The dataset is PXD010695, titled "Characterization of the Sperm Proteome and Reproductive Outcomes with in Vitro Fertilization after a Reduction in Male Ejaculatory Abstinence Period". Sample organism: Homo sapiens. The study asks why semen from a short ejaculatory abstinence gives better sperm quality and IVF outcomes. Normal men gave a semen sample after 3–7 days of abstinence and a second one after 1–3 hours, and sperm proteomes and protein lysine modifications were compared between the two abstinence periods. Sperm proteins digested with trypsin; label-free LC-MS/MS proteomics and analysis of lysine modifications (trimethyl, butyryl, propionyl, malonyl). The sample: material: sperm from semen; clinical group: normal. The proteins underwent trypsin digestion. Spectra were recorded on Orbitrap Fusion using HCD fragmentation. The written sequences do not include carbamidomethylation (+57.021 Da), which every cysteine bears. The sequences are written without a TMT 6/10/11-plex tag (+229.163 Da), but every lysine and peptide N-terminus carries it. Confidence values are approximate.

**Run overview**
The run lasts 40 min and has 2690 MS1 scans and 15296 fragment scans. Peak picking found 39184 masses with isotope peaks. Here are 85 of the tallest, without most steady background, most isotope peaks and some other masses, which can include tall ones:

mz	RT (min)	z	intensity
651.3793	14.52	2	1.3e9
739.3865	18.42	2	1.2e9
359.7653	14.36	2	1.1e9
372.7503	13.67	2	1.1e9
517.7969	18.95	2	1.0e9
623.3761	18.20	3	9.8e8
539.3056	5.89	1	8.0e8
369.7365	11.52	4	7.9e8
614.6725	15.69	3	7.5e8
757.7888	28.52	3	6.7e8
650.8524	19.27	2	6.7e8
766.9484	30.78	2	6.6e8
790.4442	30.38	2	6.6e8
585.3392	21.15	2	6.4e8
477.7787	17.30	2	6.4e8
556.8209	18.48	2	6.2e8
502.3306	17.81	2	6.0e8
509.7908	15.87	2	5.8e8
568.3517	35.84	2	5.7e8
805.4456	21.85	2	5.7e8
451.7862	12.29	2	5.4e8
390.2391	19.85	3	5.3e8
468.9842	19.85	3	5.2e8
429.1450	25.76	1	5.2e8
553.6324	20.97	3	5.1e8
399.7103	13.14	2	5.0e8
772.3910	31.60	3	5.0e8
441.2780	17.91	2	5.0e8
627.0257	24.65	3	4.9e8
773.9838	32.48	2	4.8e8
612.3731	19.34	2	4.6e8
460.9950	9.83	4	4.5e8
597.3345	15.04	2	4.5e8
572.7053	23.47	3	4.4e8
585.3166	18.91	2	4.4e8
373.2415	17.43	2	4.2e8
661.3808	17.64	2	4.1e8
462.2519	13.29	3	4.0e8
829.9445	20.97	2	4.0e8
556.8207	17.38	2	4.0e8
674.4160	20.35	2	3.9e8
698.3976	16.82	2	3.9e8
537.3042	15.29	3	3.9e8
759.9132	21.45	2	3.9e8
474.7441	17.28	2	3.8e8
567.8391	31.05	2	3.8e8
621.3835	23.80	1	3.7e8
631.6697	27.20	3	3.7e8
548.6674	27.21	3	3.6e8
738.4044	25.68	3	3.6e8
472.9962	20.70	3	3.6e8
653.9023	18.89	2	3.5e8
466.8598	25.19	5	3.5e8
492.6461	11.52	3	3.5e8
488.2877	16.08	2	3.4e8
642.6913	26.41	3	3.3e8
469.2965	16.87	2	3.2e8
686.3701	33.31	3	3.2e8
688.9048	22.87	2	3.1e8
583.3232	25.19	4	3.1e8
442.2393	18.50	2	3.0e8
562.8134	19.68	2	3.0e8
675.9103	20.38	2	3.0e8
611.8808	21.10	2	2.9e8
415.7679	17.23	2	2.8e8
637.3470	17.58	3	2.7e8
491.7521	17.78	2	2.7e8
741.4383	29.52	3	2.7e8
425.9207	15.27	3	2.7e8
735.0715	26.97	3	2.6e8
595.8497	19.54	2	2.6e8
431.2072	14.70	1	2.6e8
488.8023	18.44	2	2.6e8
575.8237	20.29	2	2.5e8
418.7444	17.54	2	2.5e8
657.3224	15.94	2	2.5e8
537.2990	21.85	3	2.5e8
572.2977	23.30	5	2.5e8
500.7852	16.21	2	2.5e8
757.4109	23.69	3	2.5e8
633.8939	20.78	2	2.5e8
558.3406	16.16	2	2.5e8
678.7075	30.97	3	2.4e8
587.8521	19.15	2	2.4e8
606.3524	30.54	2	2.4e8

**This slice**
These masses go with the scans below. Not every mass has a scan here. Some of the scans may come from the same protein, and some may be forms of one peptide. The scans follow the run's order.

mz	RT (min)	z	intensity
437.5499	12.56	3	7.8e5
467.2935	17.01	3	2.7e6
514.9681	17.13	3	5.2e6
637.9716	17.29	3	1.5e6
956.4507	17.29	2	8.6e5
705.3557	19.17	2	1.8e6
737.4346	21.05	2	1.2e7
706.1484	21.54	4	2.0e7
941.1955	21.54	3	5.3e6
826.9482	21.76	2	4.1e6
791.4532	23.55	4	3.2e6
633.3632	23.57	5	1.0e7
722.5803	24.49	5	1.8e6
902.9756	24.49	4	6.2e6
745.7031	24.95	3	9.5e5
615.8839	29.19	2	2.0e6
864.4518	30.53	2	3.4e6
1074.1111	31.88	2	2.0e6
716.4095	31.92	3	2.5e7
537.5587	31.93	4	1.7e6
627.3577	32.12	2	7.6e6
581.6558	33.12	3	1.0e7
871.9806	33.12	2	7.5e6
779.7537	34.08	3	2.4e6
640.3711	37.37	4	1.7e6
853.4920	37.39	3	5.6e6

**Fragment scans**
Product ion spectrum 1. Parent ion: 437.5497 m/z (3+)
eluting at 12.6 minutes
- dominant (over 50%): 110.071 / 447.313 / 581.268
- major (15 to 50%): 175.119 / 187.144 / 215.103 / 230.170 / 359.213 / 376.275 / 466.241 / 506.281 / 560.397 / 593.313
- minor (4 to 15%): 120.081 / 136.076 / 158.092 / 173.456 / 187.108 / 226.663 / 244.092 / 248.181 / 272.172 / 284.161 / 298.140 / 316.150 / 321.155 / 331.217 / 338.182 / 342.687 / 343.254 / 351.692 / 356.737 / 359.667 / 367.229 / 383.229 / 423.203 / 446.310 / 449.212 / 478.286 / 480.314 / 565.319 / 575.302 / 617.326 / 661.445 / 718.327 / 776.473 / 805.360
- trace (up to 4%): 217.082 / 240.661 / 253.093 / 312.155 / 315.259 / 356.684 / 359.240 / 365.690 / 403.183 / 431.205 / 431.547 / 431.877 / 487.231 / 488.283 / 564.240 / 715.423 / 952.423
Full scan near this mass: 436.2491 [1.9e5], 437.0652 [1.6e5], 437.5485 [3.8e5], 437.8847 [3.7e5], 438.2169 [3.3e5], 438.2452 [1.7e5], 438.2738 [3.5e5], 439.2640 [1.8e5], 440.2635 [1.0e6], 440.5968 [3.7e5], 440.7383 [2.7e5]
Leading candidate: EFSHDQYR
Estimated confidence: very strong
Source protein: N-acetylneuraminate-9-phosphate synthase (NANS, Q9NR45)
Fragment ions: imm H = 110.071, imm F = 120.081, imm Y = 136.076, y1-NH3+ = 158.092, y1+ = 175.119, cleaved tag = 230.170, internal-DQ = 244.092, internal-HD = 253.093, y2-NH3+ = 321.155, a1+ = 331.217, y2+ = 338.182, b4-H2O++ = 356.684, b1+ = 359.213, y5++ = 359.667, b4++ = 365.690, y6++ = 403.183, b5++ = 423.203, prec-H2O+++ = 431.547, prec-NH3+++ = 431.877, y3-NH3+ = 449.212, y3+ = 466.241, a2+ = 478.286, b6++ = 487.231, b2+ = 506.281, y4-NH3+ = 564.240, a3+ = 565.319, b3-H2O+ = 575.302, y4+ = 581.268, b3+ = 593.313, y5+ = 718.327, y6+ = 805.360, y7+ = 952.423

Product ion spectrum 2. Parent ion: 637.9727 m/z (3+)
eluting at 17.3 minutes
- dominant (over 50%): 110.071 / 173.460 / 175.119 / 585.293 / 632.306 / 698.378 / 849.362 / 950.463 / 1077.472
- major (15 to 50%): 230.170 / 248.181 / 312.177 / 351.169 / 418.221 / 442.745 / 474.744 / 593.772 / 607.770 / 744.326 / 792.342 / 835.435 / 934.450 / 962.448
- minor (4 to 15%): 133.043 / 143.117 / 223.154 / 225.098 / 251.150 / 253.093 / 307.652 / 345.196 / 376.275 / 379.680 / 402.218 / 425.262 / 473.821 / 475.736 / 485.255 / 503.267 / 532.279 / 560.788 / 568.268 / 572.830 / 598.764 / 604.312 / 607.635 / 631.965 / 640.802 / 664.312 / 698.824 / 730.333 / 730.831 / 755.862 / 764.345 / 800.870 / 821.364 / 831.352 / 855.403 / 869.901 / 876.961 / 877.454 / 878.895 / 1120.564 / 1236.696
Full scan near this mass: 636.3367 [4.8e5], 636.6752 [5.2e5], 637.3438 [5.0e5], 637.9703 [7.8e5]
Leading candidate: DGTECGIDHICIHR
Estimated confidence: very strong
Source protein: Disintegrin and metalloproteinase domain-containing protein 29 (ADAM29, Q9UKF5)
Fragment ions: imm H = 110.071, imm C(cam) = 133.043, y1+ = 175.119, internal-HI-CO = 223.154, internal-DH-CO = 225.098, cleaved tag = 230.170, internal-HI = 251.150, internal-DH = 253.093, y2+ = 312.177, b1+ = 345.196, b2+ = 402.218, y6++ = 418.221, y3+ = 425.262, y7++ = 475.736, b3-H2O+ = 485.255, b3+ = 503.267, y8++ = 532.279, y9++ = 560.788, y4-NH3+ = 568.268, y4+ = 585.293, b9-H2O++ = 598.764, a4+ = 604.312, b9++ = 607.770, prec-H2O+++ = 631.965, b4+ = 632.306, y10++ = 640.802, b10++ = 664.312, y5+ = 698.378, b11++ = 744.326, a5+ = 764.345, b5+ = 792.342, b12++ = 800.870, a6+ = 821.364, b6-H2O+ = 831.352, y6+ = 835.435, b6+ = 849.362, a7+ = 934.450, y7+ = 950.463, b7+ = 962.448, b8+ = 1077.472, y9+ = 1120.564

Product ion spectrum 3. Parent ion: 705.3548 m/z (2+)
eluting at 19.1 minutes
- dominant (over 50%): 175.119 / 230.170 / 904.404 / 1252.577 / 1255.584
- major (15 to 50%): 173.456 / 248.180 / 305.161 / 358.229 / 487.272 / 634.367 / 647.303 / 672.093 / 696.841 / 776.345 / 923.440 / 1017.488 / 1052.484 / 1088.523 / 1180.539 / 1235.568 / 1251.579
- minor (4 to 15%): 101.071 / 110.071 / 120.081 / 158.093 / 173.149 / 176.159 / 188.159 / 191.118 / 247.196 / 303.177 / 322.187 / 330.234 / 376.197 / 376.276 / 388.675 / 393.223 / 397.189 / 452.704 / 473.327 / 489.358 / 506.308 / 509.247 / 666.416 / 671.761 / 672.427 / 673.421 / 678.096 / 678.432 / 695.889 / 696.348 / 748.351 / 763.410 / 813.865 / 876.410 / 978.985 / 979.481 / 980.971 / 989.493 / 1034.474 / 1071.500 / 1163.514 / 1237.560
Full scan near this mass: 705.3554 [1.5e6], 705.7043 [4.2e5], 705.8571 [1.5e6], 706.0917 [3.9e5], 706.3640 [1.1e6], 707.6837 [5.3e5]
Leading candidate: QECEQIAFR
Estimated confidence: very strong
Source protein: Sialidase-3 (NEU3, Q9UQ49)
Fragment ions: imm Q = 101.071, imm F = 120.081, y1-NH3+ = 158.093, y1+ = 175.119, cleaved tag = 230.170, y2-NH3+ = 305.161, y2+ = 322.187, a1+ = 330.234, b1+ = 358.229, y3-NH3+ = 376.197, y3+ = 393.223, b2+ = 487.272, y4+ = 506.308, y5+ = 634.367, b3+ = 647.303, prec-H2O++ = 696.348, prec-NH3++ = 696.841, a4+ = 748.351, y6+ = 763.410, b4+ = 776.345, a5+ = 876.410, b5+ = 904.404, y7+ = 923.440, a6+ = 989.493, b6+ = 1017.488, y8-H2O+ = 1034.474, y8+ = 1052.484, b7-NH3+ = 1071.500, b7+ = 1088.523

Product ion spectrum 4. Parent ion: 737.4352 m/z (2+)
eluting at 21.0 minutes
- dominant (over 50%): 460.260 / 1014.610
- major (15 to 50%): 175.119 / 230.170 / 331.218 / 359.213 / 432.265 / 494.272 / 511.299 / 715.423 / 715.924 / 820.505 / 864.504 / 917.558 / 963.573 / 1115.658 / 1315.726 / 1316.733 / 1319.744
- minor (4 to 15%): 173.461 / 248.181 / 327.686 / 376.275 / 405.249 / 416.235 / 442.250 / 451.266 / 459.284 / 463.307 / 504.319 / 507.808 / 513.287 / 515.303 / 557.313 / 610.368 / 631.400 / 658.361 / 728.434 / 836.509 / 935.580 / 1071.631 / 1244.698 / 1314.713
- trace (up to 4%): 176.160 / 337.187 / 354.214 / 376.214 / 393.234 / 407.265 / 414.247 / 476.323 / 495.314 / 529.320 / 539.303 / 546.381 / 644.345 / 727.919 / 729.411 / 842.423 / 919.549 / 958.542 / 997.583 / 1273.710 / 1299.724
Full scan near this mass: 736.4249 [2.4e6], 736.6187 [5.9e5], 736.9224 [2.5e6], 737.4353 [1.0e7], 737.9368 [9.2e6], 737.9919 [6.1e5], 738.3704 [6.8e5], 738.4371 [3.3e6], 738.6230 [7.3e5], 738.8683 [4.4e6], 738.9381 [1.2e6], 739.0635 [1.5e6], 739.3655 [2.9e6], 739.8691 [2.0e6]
Leading candidate: ETPPPLVPPAAR
Estimated confidence: very strong
Source protein: Methylosome protein WDR77 (WDR77, Q9BQA1)
Fragment ions: y1+ = 175.119, cleaved tag = 230.170, a1+ = 331.218, internal-PPAA = 337.187, b1+ = 359.213, internal-PPPL = 405.249, internal-PPLV = 407.265, y4+ = 414.247, a2+ = 432.265, b2-H2O+ = 442.250, y9++ = 459.284, b2+ = 460.260, y5-NH3+ = 494.272, internal-PPPLV = 504.319, y10++ = 507.808, y5+ = 511.299, a3+ = 529.320, b3-H2O+ = 539.303, b3+ = 557.313, y6+ = 610.368, prec-H2O++ = 728.434, y8+ = 820.505, a6+ = 836.509, b6+ = 864.504, y9+ = 917.558, a7+ = 935.580, b7+ = 963.573, y10-NH3+ = 997.583, y10+ = 1014.610, y11+ = 1115.658
Likely also present: GIDEGPEGLK [z=2] - y1+ = 376.275, b3+ = 515.303, y3+ = 546.381, b4+ = 644.345, y7+ = 958.542

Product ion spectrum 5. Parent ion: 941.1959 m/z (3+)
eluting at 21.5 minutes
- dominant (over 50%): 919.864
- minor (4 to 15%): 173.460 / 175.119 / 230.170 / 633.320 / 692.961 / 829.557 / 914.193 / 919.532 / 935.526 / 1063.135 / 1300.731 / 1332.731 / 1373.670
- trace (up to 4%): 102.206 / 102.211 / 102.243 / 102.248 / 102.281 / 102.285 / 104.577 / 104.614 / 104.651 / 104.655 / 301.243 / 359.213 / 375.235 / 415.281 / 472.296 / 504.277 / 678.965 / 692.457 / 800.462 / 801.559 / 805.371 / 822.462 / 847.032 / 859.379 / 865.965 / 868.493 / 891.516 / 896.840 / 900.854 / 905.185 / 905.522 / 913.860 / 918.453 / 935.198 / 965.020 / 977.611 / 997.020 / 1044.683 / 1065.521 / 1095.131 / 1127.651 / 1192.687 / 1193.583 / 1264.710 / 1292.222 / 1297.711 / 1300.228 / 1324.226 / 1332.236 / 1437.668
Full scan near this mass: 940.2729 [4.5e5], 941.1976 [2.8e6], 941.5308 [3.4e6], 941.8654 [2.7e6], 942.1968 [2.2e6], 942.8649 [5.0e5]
Leading candidate: ELKPTKPM(+15.99)QFLGDEETVR
Estimated confidence: very strong
Source protein: Phosphoglycerate mutase 2 (PGAM2, P15259)
Fragment ions: y1+ = 175.119, cleaved tag = 230.170, b1+ = 359.213, y3+ = 375.235, b3++ = 415.281, b2+ = 472.296, y4+ = 504.277, y5+ = 633.320, b6++ = 692.961, a3+ = 801.559, y7+ = 805.371, b3+ = 829.557, y8+ = 918.453, prec-CH4SO+++ = 919.864, prec-H2O+++ = 935.198, prec-NH3+++ = 935.526, y15-CH4SO++ = 965.020, y15++ = 997.020, y9+ = 1065.521, b13++ = 1095.131, y10+ = 1193.583, b17++ = 1324.226, y12-CH4SO+ = 1373.670, y12+ = 1437.668

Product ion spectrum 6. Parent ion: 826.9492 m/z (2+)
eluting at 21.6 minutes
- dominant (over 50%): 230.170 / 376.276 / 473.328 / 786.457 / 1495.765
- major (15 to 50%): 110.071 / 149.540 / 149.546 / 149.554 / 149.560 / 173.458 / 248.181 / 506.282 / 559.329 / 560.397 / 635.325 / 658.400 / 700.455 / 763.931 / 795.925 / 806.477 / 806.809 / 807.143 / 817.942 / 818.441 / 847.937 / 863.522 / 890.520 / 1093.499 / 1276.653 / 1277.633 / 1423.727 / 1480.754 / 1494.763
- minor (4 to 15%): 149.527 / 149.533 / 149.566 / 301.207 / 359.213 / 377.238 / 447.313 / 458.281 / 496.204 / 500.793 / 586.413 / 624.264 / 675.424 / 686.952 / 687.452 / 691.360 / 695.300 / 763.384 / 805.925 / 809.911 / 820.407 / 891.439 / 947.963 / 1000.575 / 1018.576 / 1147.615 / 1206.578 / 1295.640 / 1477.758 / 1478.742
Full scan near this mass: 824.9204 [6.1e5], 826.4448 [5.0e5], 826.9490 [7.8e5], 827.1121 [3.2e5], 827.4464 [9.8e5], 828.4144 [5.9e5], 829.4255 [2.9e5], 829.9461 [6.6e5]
Leading candidate: FEEQGASDLAK
Estimated confidence: very strong
Source protein: Elongation factor-like GTPase 1 (EFL1, Q7Z2Z2)
Fragment ions: cleaved tag = 230.170, y1+ = 376.276, b1+ = 377.238, y2+ = 447.313, b2+ = 506.282, y3+ = 560.397, b3+ = 635.325, y4-NH3+ = 658.400, y4+ = 675.424, b4+ = 763.384, prec-H2O++ = 817.942, prec-NH3++ = 818.441, b5+ = 820.407, y7+ = 890.520, b6+ = 891.439, y8+ = 1018.576, b8+ = 1093.499, y9+ = 1147.615, b9+ = 1206.578, y10+ = 1276.653, b10+ = 1277.633

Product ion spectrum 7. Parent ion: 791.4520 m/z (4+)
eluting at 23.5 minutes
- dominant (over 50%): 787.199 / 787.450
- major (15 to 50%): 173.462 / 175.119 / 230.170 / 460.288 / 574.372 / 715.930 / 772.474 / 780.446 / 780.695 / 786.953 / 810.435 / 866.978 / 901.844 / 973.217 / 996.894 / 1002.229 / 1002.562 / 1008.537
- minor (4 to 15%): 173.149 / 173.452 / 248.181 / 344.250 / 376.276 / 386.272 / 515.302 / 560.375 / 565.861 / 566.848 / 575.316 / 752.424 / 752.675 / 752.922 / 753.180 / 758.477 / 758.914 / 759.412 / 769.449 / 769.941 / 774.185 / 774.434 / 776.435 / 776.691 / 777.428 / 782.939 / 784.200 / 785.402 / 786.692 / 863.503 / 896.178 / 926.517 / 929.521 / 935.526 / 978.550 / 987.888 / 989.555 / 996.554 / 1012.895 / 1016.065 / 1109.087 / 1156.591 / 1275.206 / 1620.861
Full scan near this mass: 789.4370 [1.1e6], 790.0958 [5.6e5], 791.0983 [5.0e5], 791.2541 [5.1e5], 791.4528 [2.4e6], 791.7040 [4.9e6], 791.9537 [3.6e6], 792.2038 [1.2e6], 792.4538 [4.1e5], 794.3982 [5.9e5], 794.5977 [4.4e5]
Leading candidate: RYAGLKPGELPTCESLKDTIAR
Estimated confidence: strong
Source protein: Phosphoglycerate mutase 2 (PGAM2, P15259)
Fragment ions: y1+ = 175.119, cleaved tag = 230.170, b1+ = 386.272, y4+ = 460.288, b6-NH3++ = 565.861, y8++ = 566.848, b6++ = 574.372, y5+ = 575.316, b9++ = 715.930, b10++ = 772.474, prec-H2O++++ = 786.953, prec-NH3++++ = 787.199, prec-NH3++++ M+1 = 787.450, y12++ = 810.435, b17+++ = 863.503, y13++ = 866.978, b18+++ = 901.844, y21+++ = 926.517, b19+++ = 935.526, b20+++ = 973.217, b21+++ = 996.894, y16++ = 1008.537, b14++ = 1016.065

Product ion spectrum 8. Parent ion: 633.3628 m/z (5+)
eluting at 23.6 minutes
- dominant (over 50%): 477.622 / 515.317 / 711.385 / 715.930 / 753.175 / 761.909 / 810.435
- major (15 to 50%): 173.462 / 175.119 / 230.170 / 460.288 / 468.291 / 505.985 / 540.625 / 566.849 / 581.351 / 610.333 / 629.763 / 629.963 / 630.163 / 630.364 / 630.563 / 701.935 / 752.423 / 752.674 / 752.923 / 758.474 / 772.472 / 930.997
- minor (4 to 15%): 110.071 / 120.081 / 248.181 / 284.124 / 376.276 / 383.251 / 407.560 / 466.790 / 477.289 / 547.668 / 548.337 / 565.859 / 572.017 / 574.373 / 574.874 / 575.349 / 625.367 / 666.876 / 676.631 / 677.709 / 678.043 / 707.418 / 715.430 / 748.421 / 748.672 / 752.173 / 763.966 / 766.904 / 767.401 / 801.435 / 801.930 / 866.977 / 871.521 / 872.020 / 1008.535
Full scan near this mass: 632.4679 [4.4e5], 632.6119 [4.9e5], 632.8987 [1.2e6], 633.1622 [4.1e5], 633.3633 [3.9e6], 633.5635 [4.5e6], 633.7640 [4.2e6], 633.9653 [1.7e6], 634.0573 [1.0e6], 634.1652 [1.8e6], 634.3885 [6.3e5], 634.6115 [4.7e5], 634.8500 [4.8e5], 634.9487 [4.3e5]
Same neutral mass as scan 7, at another charge and at about the same time. Shared peaks include that scan's b9++, b10++, y1+, y4+, y8++, y12++, y13++ and y16++.
Leading candidate: RYAGLKPGELPTCESLKDTIAR
Estimated confidence: strong
Source protein: Phosphoglycerate mutase 2 (PGAM2, P15259)
Fragment ions: y1+ = 175.119, cleaved tag = 230.170, internal-PGE = 284.124, b6+++ = 383.251, y4+ = 460.288, y6++ = 466.790, b9+++ = 477.622, b10+++ = 515.317, y12+++ = 540.625, b11+++ = 547.668, b6-NH3++ = 565.859, y8++ = 566.849, b6++ = 574.373, b6++ M+1 = 574.874, b12+++ = 581.351, prec-H2O^5 = 629.763, prec-NH3^5 = 629.963, prec-NH3^5 M+1 = 630.163, prec-NH3^5 M+2 = 630.364, prec-NH3^5 M+3 = 630.563, b14+++ = 677.709, b14+++ M+1 = 678.043, b9-NH3++ = 707.418, y10++ = 711.385, b9++ = 715.930, y11++ = 761.909, b10-NH3++ = 763.966, b10++ = 772.472, y12-H2O++ = 801.435, y12-H2O++ M+1 = 801.930, y12++ = 810.435, y13++ = 866.977, b12++ = 871.521, b12++ M+1 = 872.020, y16++ = 1008.535

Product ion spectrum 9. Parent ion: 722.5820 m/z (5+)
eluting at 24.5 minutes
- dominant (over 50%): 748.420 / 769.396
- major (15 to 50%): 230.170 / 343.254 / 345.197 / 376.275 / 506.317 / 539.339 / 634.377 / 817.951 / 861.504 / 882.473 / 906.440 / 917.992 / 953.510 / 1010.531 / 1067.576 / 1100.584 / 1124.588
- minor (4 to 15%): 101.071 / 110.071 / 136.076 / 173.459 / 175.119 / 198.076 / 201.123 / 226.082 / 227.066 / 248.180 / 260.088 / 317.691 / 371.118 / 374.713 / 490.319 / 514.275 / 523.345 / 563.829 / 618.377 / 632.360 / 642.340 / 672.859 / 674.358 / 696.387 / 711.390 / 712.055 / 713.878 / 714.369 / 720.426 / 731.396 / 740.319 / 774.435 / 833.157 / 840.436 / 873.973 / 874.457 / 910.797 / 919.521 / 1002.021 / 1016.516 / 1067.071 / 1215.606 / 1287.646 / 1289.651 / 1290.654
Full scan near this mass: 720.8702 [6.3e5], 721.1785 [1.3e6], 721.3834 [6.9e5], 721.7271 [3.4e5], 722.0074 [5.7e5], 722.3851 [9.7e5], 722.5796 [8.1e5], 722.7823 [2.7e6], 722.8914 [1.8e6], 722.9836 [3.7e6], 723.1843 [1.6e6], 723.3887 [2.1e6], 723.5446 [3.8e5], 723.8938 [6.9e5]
Leading candidate: IYQNIQDGSLDLNAAESGVQHKPSAPQGGR
Estimated confidence: very strong
Source protein: Ras-related protein Rab-14 (RAB14, P61106)
Fragment ions: imm Q = 101.071, imm H = 110.071, imm Y = 136.076, y1+ = 175.119, internal-SL = 201.123, cleaved tag = 230.170, internal-DGS = 260.088, b1+ = 343.254, b2+ = 506.317, y5+ = 514.275, y9++ = 563.829, y10++ = 632.360, b3+ = 634.377, y11++ = 696.387, a4+ = 720.426, b4-NH3+ = 731.396, b4+ = 748.420, y8+ = 769.396, y13++ = 774.435, y14++ = 817.951, b5+ = 861.504, y15++ = 882.473, y16++ = 917.992, y17++ = 953.510, y18-NH3++ = 1002.021, y18++ = 1010.531, y19++ = 1067.071, y19++ M+1 = 1067.576, y20++ = 1124.588

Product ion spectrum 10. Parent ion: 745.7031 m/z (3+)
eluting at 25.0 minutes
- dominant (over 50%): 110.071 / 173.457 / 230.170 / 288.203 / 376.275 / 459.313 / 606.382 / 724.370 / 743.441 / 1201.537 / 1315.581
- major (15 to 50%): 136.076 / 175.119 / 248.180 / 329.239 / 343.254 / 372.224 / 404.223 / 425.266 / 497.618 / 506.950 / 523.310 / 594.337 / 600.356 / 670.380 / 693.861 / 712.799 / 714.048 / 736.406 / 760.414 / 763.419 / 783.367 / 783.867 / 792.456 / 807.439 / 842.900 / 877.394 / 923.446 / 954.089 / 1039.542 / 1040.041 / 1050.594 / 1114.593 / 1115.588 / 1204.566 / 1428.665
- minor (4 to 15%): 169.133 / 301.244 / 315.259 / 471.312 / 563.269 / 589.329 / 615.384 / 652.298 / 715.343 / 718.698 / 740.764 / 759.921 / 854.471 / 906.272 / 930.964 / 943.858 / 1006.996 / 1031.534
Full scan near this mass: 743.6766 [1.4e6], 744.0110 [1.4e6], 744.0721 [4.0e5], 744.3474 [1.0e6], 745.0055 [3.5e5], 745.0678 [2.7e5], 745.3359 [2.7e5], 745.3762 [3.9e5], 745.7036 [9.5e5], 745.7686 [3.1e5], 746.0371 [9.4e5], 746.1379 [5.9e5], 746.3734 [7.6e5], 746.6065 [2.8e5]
Leading candidate: IQEYCYDNIHFM(+15.99)K
Estimated confidence: very strong
Source protein: eIF5-mimic protein 2 (BZW1, Q7L1Q6)
Fragment ions: imm H = 110.071, imm Y = 136.076, cleaved tag = 230.170, a1+ = 315.259, b1+ = 343.254, y4-CH4SO++ = 372.224, y1+ = 376.275, y4++ = 404.223, y2-CH4SO+ = 459.313, b2+ = 471.312, y2+ = 523.310, b3+ = 600.356, y3-CH4SO+ = 606.382, y3+ = 670.380, prec-CH4SO+++ = 724.370, y4-CH4SO+ = 743.441, b4+ = 763.419, b10++ = 783.367, b10++ M+1 = 783.867, y4+ = 807.439, b5+ = 923.446, b7+ = 1201.537, b8+ = 1315.581, b9+ = 1428.665

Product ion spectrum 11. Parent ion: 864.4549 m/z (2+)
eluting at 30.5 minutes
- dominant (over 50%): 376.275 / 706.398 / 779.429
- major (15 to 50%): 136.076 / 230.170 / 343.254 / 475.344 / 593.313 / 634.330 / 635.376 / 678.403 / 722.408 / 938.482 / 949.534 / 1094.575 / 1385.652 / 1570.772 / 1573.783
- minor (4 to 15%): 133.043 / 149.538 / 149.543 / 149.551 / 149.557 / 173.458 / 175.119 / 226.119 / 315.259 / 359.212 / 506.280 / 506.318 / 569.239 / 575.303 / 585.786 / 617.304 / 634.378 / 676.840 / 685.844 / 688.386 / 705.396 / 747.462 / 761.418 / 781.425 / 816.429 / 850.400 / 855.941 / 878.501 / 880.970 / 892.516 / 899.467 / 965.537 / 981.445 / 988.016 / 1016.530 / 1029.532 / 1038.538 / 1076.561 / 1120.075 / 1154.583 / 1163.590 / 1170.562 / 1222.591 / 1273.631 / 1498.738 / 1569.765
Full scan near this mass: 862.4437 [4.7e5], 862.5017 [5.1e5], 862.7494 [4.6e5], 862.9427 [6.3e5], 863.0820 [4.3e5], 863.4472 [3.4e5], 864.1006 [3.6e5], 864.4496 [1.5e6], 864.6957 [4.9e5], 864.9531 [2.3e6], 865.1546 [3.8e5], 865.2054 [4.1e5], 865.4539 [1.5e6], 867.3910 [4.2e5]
Leading candidate: LYQLMSEPQFSR
Estimated confidence: very strong
Source protein: Dynein axonemal heavy chain 2 (DNAH2, Q9P225)
Fragment ions: imm Y = 136.076, y1+ = 175.119, cleaved tag = 230.170, a1+ = 315.259, b1+ = 343.254, b2+ = 506.318, y5-NH3+ = 617.304, y5+ = 634.330, b3+ = 634.378, b4+ = 747.462, y7+ = 850.400, prec-NH3++ = 855.941, b5+ = 878.501, b6+ = 965.537, y8+ = 981.445, b7-H2O+ = 1076.561, b7+ = 1094.575, y10+ = 1222.591, y11+ = 1385.652

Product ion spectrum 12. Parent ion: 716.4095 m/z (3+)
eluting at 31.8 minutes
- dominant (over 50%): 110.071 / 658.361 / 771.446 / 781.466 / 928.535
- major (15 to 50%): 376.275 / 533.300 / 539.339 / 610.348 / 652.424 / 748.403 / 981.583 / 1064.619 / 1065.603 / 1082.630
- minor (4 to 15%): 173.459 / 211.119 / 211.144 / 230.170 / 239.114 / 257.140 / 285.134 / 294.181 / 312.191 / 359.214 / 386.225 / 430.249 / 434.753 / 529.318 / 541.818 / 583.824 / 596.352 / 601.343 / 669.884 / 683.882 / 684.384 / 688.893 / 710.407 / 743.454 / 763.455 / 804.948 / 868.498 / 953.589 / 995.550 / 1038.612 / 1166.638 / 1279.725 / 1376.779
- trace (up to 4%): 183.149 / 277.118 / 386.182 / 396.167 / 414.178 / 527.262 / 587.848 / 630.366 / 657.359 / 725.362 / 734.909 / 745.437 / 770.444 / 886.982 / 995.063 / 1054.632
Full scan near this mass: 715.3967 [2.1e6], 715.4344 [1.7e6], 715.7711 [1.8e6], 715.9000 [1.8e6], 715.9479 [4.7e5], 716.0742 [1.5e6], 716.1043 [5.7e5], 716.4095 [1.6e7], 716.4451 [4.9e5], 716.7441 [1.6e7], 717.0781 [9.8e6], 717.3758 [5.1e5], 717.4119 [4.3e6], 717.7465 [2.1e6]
Leading candidate: EAVELPLTHFELYK
Estimated confidence: very strong
Source protein: 26S proteasome regulatory subunit 6B (PSMC4, P43686)
Fragment ions: imm H = 110.071, internal-LP-CO = 183.149, internal-TH-CO = 211.119, internal-LP = 211.144, cleaved tag = 230.170, internal-TH = 239.114, internal-HF-CO = 257.140, internal-FE = 277.118, internal-HF = 285.134, internal-PLT-H2O = 294.181, internal-PLT = 312.191, b1+ = 359.214, y1+ = 376.275, internal-THF = 386.182, internal-HFE-H2O = 396.167, internal-HFE = 414.178, b2+ = 430.249, internal-HFEL = 527.262, b3+ = 529.318, y6++ = 533.300, y2+ = 539.339, y7++ = 583.824, b9-H2O++ = 601.343, b9++ = 610.348, a4+ = 630.366, y3+ = 652.424, b4+ = 658.361, b10++ = 683.882, b10++ M+1 = 684.384, y9++ = 688.893, prec-H2O+++ = 710.407, internal-PLTHFE = 725.362, a5+ = 743.454, y10++ = 745.437, b11++ = 748.403, y4-H2O+ = 763.455, b5+ = 771.446, y4+ = 781.466, b12++ = 804.948, b6+ = 868.498, y5+ = 928.535, a7+ = 953.589, b7+ = 981.583, a8+ = 1054.632, b8-H2O+ = 1064.619, y6+ = 1065.603, b8+ = 1082.630, y7+ = 1166.638, y8+ = 1279.725, y9+ = 1376.779

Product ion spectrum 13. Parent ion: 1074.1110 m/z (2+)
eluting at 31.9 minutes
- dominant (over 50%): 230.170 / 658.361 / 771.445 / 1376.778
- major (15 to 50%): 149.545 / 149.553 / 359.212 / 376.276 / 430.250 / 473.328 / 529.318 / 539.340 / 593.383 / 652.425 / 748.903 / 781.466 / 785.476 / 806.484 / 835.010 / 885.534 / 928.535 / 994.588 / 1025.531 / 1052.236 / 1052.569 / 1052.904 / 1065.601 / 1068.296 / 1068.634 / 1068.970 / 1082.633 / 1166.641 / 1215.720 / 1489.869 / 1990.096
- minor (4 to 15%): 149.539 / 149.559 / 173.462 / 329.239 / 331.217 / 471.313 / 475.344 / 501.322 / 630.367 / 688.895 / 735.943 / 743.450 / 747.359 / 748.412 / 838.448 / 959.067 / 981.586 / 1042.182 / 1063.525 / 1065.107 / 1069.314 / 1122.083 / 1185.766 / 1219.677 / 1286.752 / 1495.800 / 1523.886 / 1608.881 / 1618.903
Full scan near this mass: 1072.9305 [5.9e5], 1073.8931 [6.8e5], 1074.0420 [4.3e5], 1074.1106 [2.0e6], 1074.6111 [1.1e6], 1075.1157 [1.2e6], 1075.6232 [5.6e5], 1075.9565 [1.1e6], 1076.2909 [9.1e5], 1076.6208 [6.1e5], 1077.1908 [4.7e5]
Same neutral mass as scan 12, in a different charge state and at about the same time. Shared peaks include that scan's y2+, y3+, y4+, y5+, y6+, y7+, y9+ and y9++.
Leading candidate: EAVELPLTHFELYK
Estimated confidence: very strong
Source protein: 26S proteasome regulatory subunit 6B (PSMC4, P43686)
Fragment ions: cleaved tag = 230.170, a1+ = 331.217, b1+ = 359.212, y1+ = 376.276, b2+ = 430.250, a3+ = 501.322, b3+ = 529.318, y2+ = 539.340, a4+ = 630.367, y3+ = 652.425, b4+ = 658.361, y9++ = 688.895, a5+ = 743.450, b5+ = 771.445, y4+ = 781.466, y5+ = 928.535, b7+ = 981.586, prec-H2O++ = 1065.107, y6+ = 1065.601, b8+ = 1082.633, y7+ = 1166.641, y9+ = 1376.778, y10+ = 1489.869, b11+ = 1495.800, b12+ = 1608.881, y11+ = 1618.903

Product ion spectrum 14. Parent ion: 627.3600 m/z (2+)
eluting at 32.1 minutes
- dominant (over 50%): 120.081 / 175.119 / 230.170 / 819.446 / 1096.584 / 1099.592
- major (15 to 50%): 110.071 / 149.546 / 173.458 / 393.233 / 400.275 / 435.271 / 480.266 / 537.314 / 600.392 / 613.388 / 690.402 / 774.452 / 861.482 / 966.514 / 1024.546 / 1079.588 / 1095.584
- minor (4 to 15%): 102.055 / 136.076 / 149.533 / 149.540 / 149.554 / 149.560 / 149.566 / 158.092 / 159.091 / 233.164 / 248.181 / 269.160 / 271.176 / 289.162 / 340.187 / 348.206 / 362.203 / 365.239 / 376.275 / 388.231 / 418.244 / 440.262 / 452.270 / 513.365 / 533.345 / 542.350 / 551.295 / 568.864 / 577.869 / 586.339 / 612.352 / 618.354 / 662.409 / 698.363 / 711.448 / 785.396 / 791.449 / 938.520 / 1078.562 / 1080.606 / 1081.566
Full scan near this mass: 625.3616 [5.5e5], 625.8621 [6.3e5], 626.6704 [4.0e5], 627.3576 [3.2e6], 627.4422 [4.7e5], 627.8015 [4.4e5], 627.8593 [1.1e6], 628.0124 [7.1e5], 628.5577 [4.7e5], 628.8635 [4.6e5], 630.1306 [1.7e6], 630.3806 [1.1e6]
Leading candidate: YSPLEFLR
Estimated confidence: very strong
Source protein: Elongation factor-like GTPase 1 (EFL1, Q7Z2Z2)
Fragment ions: imm E = 102.055, imm F = 120.081, imm Y = 136.076, y1-NH3+ = 158.092, y1+ = 175.119, cleaved tag = 230.170, y2-NH3+ = 271.176, internal-PLE = 340.187, a1+ = 365.239, b1+ = 393.233, y3-NH3+ = 418.244, y3+ = 435.271, a2+ = 452.270, b2+ = 480.266, prec-H2O++ = 618.354, a4+ = 662.409, b4+ = 690.402, y6+ = 774.452, a5+ = 791.449, b5+ = 819.446, y7+ = 861.482, a6+ = 938.520, b6+ = 966.514, b7+ = 1079.588

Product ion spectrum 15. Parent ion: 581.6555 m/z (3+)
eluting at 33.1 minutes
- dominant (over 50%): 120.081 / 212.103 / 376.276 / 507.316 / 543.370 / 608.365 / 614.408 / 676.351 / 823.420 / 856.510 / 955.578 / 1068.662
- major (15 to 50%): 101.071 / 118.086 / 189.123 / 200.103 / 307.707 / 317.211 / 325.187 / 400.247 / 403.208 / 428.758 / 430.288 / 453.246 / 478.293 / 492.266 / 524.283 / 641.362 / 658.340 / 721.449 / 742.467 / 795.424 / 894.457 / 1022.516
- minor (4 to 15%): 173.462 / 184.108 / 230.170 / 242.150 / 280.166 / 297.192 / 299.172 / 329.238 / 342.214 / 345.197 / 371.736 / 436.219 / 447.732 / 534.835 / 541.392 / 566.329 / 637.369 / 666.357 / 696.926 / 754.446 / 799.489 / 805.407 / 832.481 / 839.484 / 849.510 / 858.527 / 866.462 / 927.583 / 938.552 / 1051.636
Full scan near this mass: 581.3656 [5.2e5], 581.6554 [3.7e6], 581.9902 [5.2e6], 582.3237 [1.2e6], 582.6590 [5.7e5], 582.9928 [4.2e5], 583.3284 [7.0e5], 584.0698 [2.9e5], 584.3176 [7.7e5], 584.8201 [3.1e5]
Leading candidate: DFPSFAQLTMK
Estimated confidence: very strong
Source protein: Diphosphomevalonate decarboxylase (MVD, P53602)
Fragment ions: imm Q = 101.071, imm F = 120.081, cleaved tag = 230.170, b1+ = 345.197, y1+ = 376.276, b2+ = 492.266, y2+ = 507.316, y3+ = 608.365, b4-H2O+ = 658.340, b4+ = 676.351, y4+ = 721.449, a5+ = 795.424, b5-H2O+ = 805.407, b5+ = 823.420, y5-NH3+ = 832.481, y5+ = 849.510, a6+ = 866.462, b6+ = 894.457, b7+ = 1022.516

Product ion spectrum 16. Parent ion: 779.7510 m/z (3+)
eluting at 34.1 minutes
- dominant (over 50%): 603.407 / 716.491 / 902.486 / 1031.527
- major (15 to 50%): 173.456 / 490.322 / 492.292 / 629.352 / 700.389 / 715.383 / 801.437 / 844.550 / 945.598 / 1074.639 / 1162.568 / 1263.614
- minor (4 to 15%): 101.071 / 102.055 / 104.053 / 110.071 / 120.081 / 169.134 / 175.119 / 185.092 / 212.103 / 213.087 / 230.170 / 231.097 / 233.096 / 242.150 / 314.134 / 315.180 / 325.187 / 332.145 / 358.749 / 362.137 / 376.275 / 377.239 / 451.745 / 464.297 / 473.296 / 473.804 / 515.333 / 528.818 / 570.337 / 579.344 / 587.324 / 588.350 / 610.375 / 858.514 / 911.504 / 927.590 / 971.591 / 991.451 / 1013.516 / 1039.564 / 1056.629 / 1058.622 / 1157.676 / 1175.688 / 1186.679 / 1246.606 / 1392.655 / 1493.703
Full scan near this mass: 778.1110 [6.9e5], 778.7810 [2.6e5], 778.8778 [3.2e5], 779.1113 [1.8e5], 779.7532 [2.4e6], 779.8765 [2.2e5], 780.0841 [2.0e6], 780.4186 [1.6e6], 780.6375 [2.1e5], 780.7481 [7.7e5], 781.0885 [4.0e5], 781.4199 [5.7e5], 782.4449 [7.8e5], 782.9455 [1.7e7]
Leading candidate: FLILQTETMETTAHGLFR
Estimated confidence: very strong
Source protein: Dynein axonemal heavy chain 2 (DNAH2, Q9P225)
Fragment ions: imm Q = 101.071, imm E = 102.055, imm M = 104.053, imm H = 110.071, imm F = 120.081, y1+ = 175.119, internal-TE-H2O = 213.087, cleaved tag = 230.170, internal-TE = 231.097, internal-TM = 233.096, internal-LQ = 242.150, internal-TET-H2O = 314.134, y5++ = 315.180, internal-TET = 332.145, internal-ETM = 362.137, b1+ = 377.239, y8++ = 451.745, b2+ = 490.322, y4+ = 492.292, b3+ = 603.407, y5+ = 629.352, y6+ = 700.389, b4+ = 716.491, y7+ = 801.437, b5+ = 844.550, y8+ = 902.486, b6-H2O+ = 927.590, b6+ = 945.598, y9-H2O+ = 1013.516, y9+ = 1031.527, b7-H2O+ = 1056.629, b7+ = 1074.639, b8-H2O+ = 1157.676, y10+ = 1162.568, b8+ = 1175.688, y11+ = 1263.614, y12+ = 1392.655, y13+ = 1493.703

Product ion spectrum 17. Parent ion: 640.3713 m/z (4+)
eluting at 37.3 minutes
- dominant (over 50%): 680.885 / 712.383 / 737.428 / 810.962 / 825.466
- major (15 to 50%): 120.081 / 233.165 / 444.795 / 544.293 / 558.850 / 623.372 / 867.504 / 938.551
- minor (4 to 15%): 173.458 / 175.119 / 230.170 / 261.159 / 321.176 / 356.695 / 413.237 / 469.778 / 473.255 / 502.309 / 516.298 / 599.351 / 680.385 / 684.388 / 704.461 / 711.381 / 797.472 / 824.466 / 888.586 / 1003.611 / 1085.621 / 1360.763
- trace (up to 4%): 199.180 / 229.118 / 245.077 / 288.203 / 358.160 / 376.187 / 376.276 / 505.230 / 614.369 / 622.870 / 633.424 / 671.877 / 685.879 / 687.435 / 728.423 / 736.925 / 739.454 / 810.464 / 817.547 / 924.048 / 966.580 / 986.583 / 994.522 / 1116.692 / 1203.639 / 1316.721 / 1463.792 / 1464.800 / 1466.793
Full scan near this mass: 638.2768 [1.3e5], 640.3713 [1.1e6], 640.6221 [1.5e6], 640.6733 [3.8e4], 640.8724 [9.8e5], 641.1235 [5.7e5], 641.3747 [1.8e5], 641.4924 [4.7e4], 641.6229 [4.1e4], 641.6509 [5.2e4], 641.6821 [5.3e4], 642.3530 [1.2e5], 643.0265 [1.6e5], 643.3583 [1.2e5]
Leading candidate: ENAPAIIFIDEIDAIATKR
Estimated confidence: very strong
Source protein: 26S proteasome regulatory subunit 6B (PSMC4, P43686)
Fragment ions: imm F = 120.081, y1+ = 175.119, internal-ID = 229.118, cleaved tag = 230.170, internal-IF-CO = 233.165, internal-DE = 245.077, internal-IF = 261.159, internal-IDE = 358.160, internal-FID = 376.187, internal-IDAI = 413.237, y6++ = 444.795, b2+ = 473.255, y7++ = 502.309, internal-FIDE = 505.230, a3+ = 516.298, b3+ = 544.293, y8++ = 558.850, y9-H2O++ = 614.369, y9++ = 623.372, y3+ = 633.424, y10-H2O++ = 671.877, y10++ = 680.885, a5+ = 684.388, y4-NH3+ = 687.435, y4+ = 704.461, b5+ = 712.383, y11-H2O++ = 728.423, y11++ = 737.428, a6+ = 797.472, y12++ = 810.962, y5+ = 817.547, b6+ = 825.466, y13++ = 867.504, y6+ = 888.586, y14++ = 924.048, b7+ = 938.551, y7-NH3+ = 986.583, y7+ = 1003.611, b8+ = 1085.621, y8+ = 1116.692, y10+ = 1360.763

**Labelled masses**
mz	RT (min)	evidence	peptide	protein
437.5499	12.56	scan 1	EFSHDQYR	NANS
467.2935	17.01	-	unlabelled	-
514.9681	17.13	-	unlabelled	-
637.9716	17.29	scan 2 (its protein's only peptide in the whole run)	DGTECGIDHICIHR	ADAM29 (rests on one peptide)
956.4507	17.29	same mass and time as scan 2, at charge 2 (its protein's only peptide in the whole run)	DGTECGIDHICIHR	ADAM29 (rests on one peptide)
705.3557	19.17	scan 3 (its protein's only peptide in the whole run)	QECEQIAFR	NEU3 (rests on one peptide)
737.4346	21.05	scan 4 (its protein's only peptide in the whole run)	ETPPPLVPPAAR	WDR77 (rests on one peptide)
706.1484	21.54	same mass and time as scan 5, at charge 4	ELKPTKPM(+15.99)QFLGDEETVR	PGAM2
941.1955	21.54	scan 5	ELKPTKPM(+15.99)QFLGDEETVR	PGAM2
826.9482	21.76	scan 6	FEEQGASDLAK	EFL1
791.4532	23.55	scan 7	RYAGLKPGELPTCESLKDTIAR	PGAM2
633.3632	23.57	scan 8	RYAGLKPGELPTCESLKDTIAR	PGAM2
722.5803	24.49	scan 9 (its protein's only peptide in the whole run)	IYQNIQDGSLDLNAAESGVQHKPSAPQGGR	RAB14 (rests on one peptide)
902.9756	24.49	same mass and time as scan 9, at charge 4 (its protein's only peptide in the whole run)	IYQNIQDGSLDLNAAESGVQHKPSAPQGGR	RAB14 (rests on one peptide)
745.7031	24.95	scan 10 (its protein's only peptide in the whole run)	IQEYCYDNIHFM(+15.99)K	BZW1 (rests on one peptide)
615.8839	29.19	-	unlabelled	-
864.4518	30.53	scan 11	LYQLMSEPQFSR	DNAH2
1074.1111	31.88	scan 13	EAVELPLTHFELYK	PSMC4
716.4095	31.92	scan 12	EAVELPLTHFELYK	PSMC4
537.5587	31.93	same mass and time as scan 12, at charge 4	EAVELPLTHFELYK	PSMC4
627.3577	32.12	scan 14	YSPLEFLR	EFL1
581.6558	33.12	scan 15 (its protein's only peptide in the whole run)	DFPSFAQLTMK	MVD (rests on one peptide)
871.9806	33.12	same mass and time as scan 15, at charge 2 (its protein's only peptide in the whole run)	DFPSFAQLTMK	MVD (rests on one peptide)
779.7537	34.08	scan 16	FLILQTETMETTAHGLFR	DNAH2
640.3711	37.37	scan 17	ENAPAIIFIDEIDAIATKR	PSMC4
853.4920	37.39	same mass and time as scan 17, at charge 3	ENAPAIIFIDEIDAIATKR	PSMC4

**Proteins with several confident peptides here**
- Scans 5, 7 and 8: 2 peptides of Phosphoglycerate mutase 2 (PGAM2, P15259). These scans cover residues 141-162 and 223-240 of its 253 residues.
- Scans 6 and 14: 2 peptides of Elongation factor-like GTPase 1 (EFL1, Q7Z2Z2). These scans cover residues 529-536 and 902-912 of its 1120 residues.
- Scans 11 and 16: 2 peptides of Dynein axonemal heavy chain 2 (DNAH2, Q9P225). These scans cover residues 1252-1269 and 3960-3971 of its 4427 residues.
- Scans 12, 13 and 17: 2 peptides of 26S proteasome regulatory subunit 6B (PSMC4, P43686). These scans cover residues 179-192 and 256-274 of its 418 residues.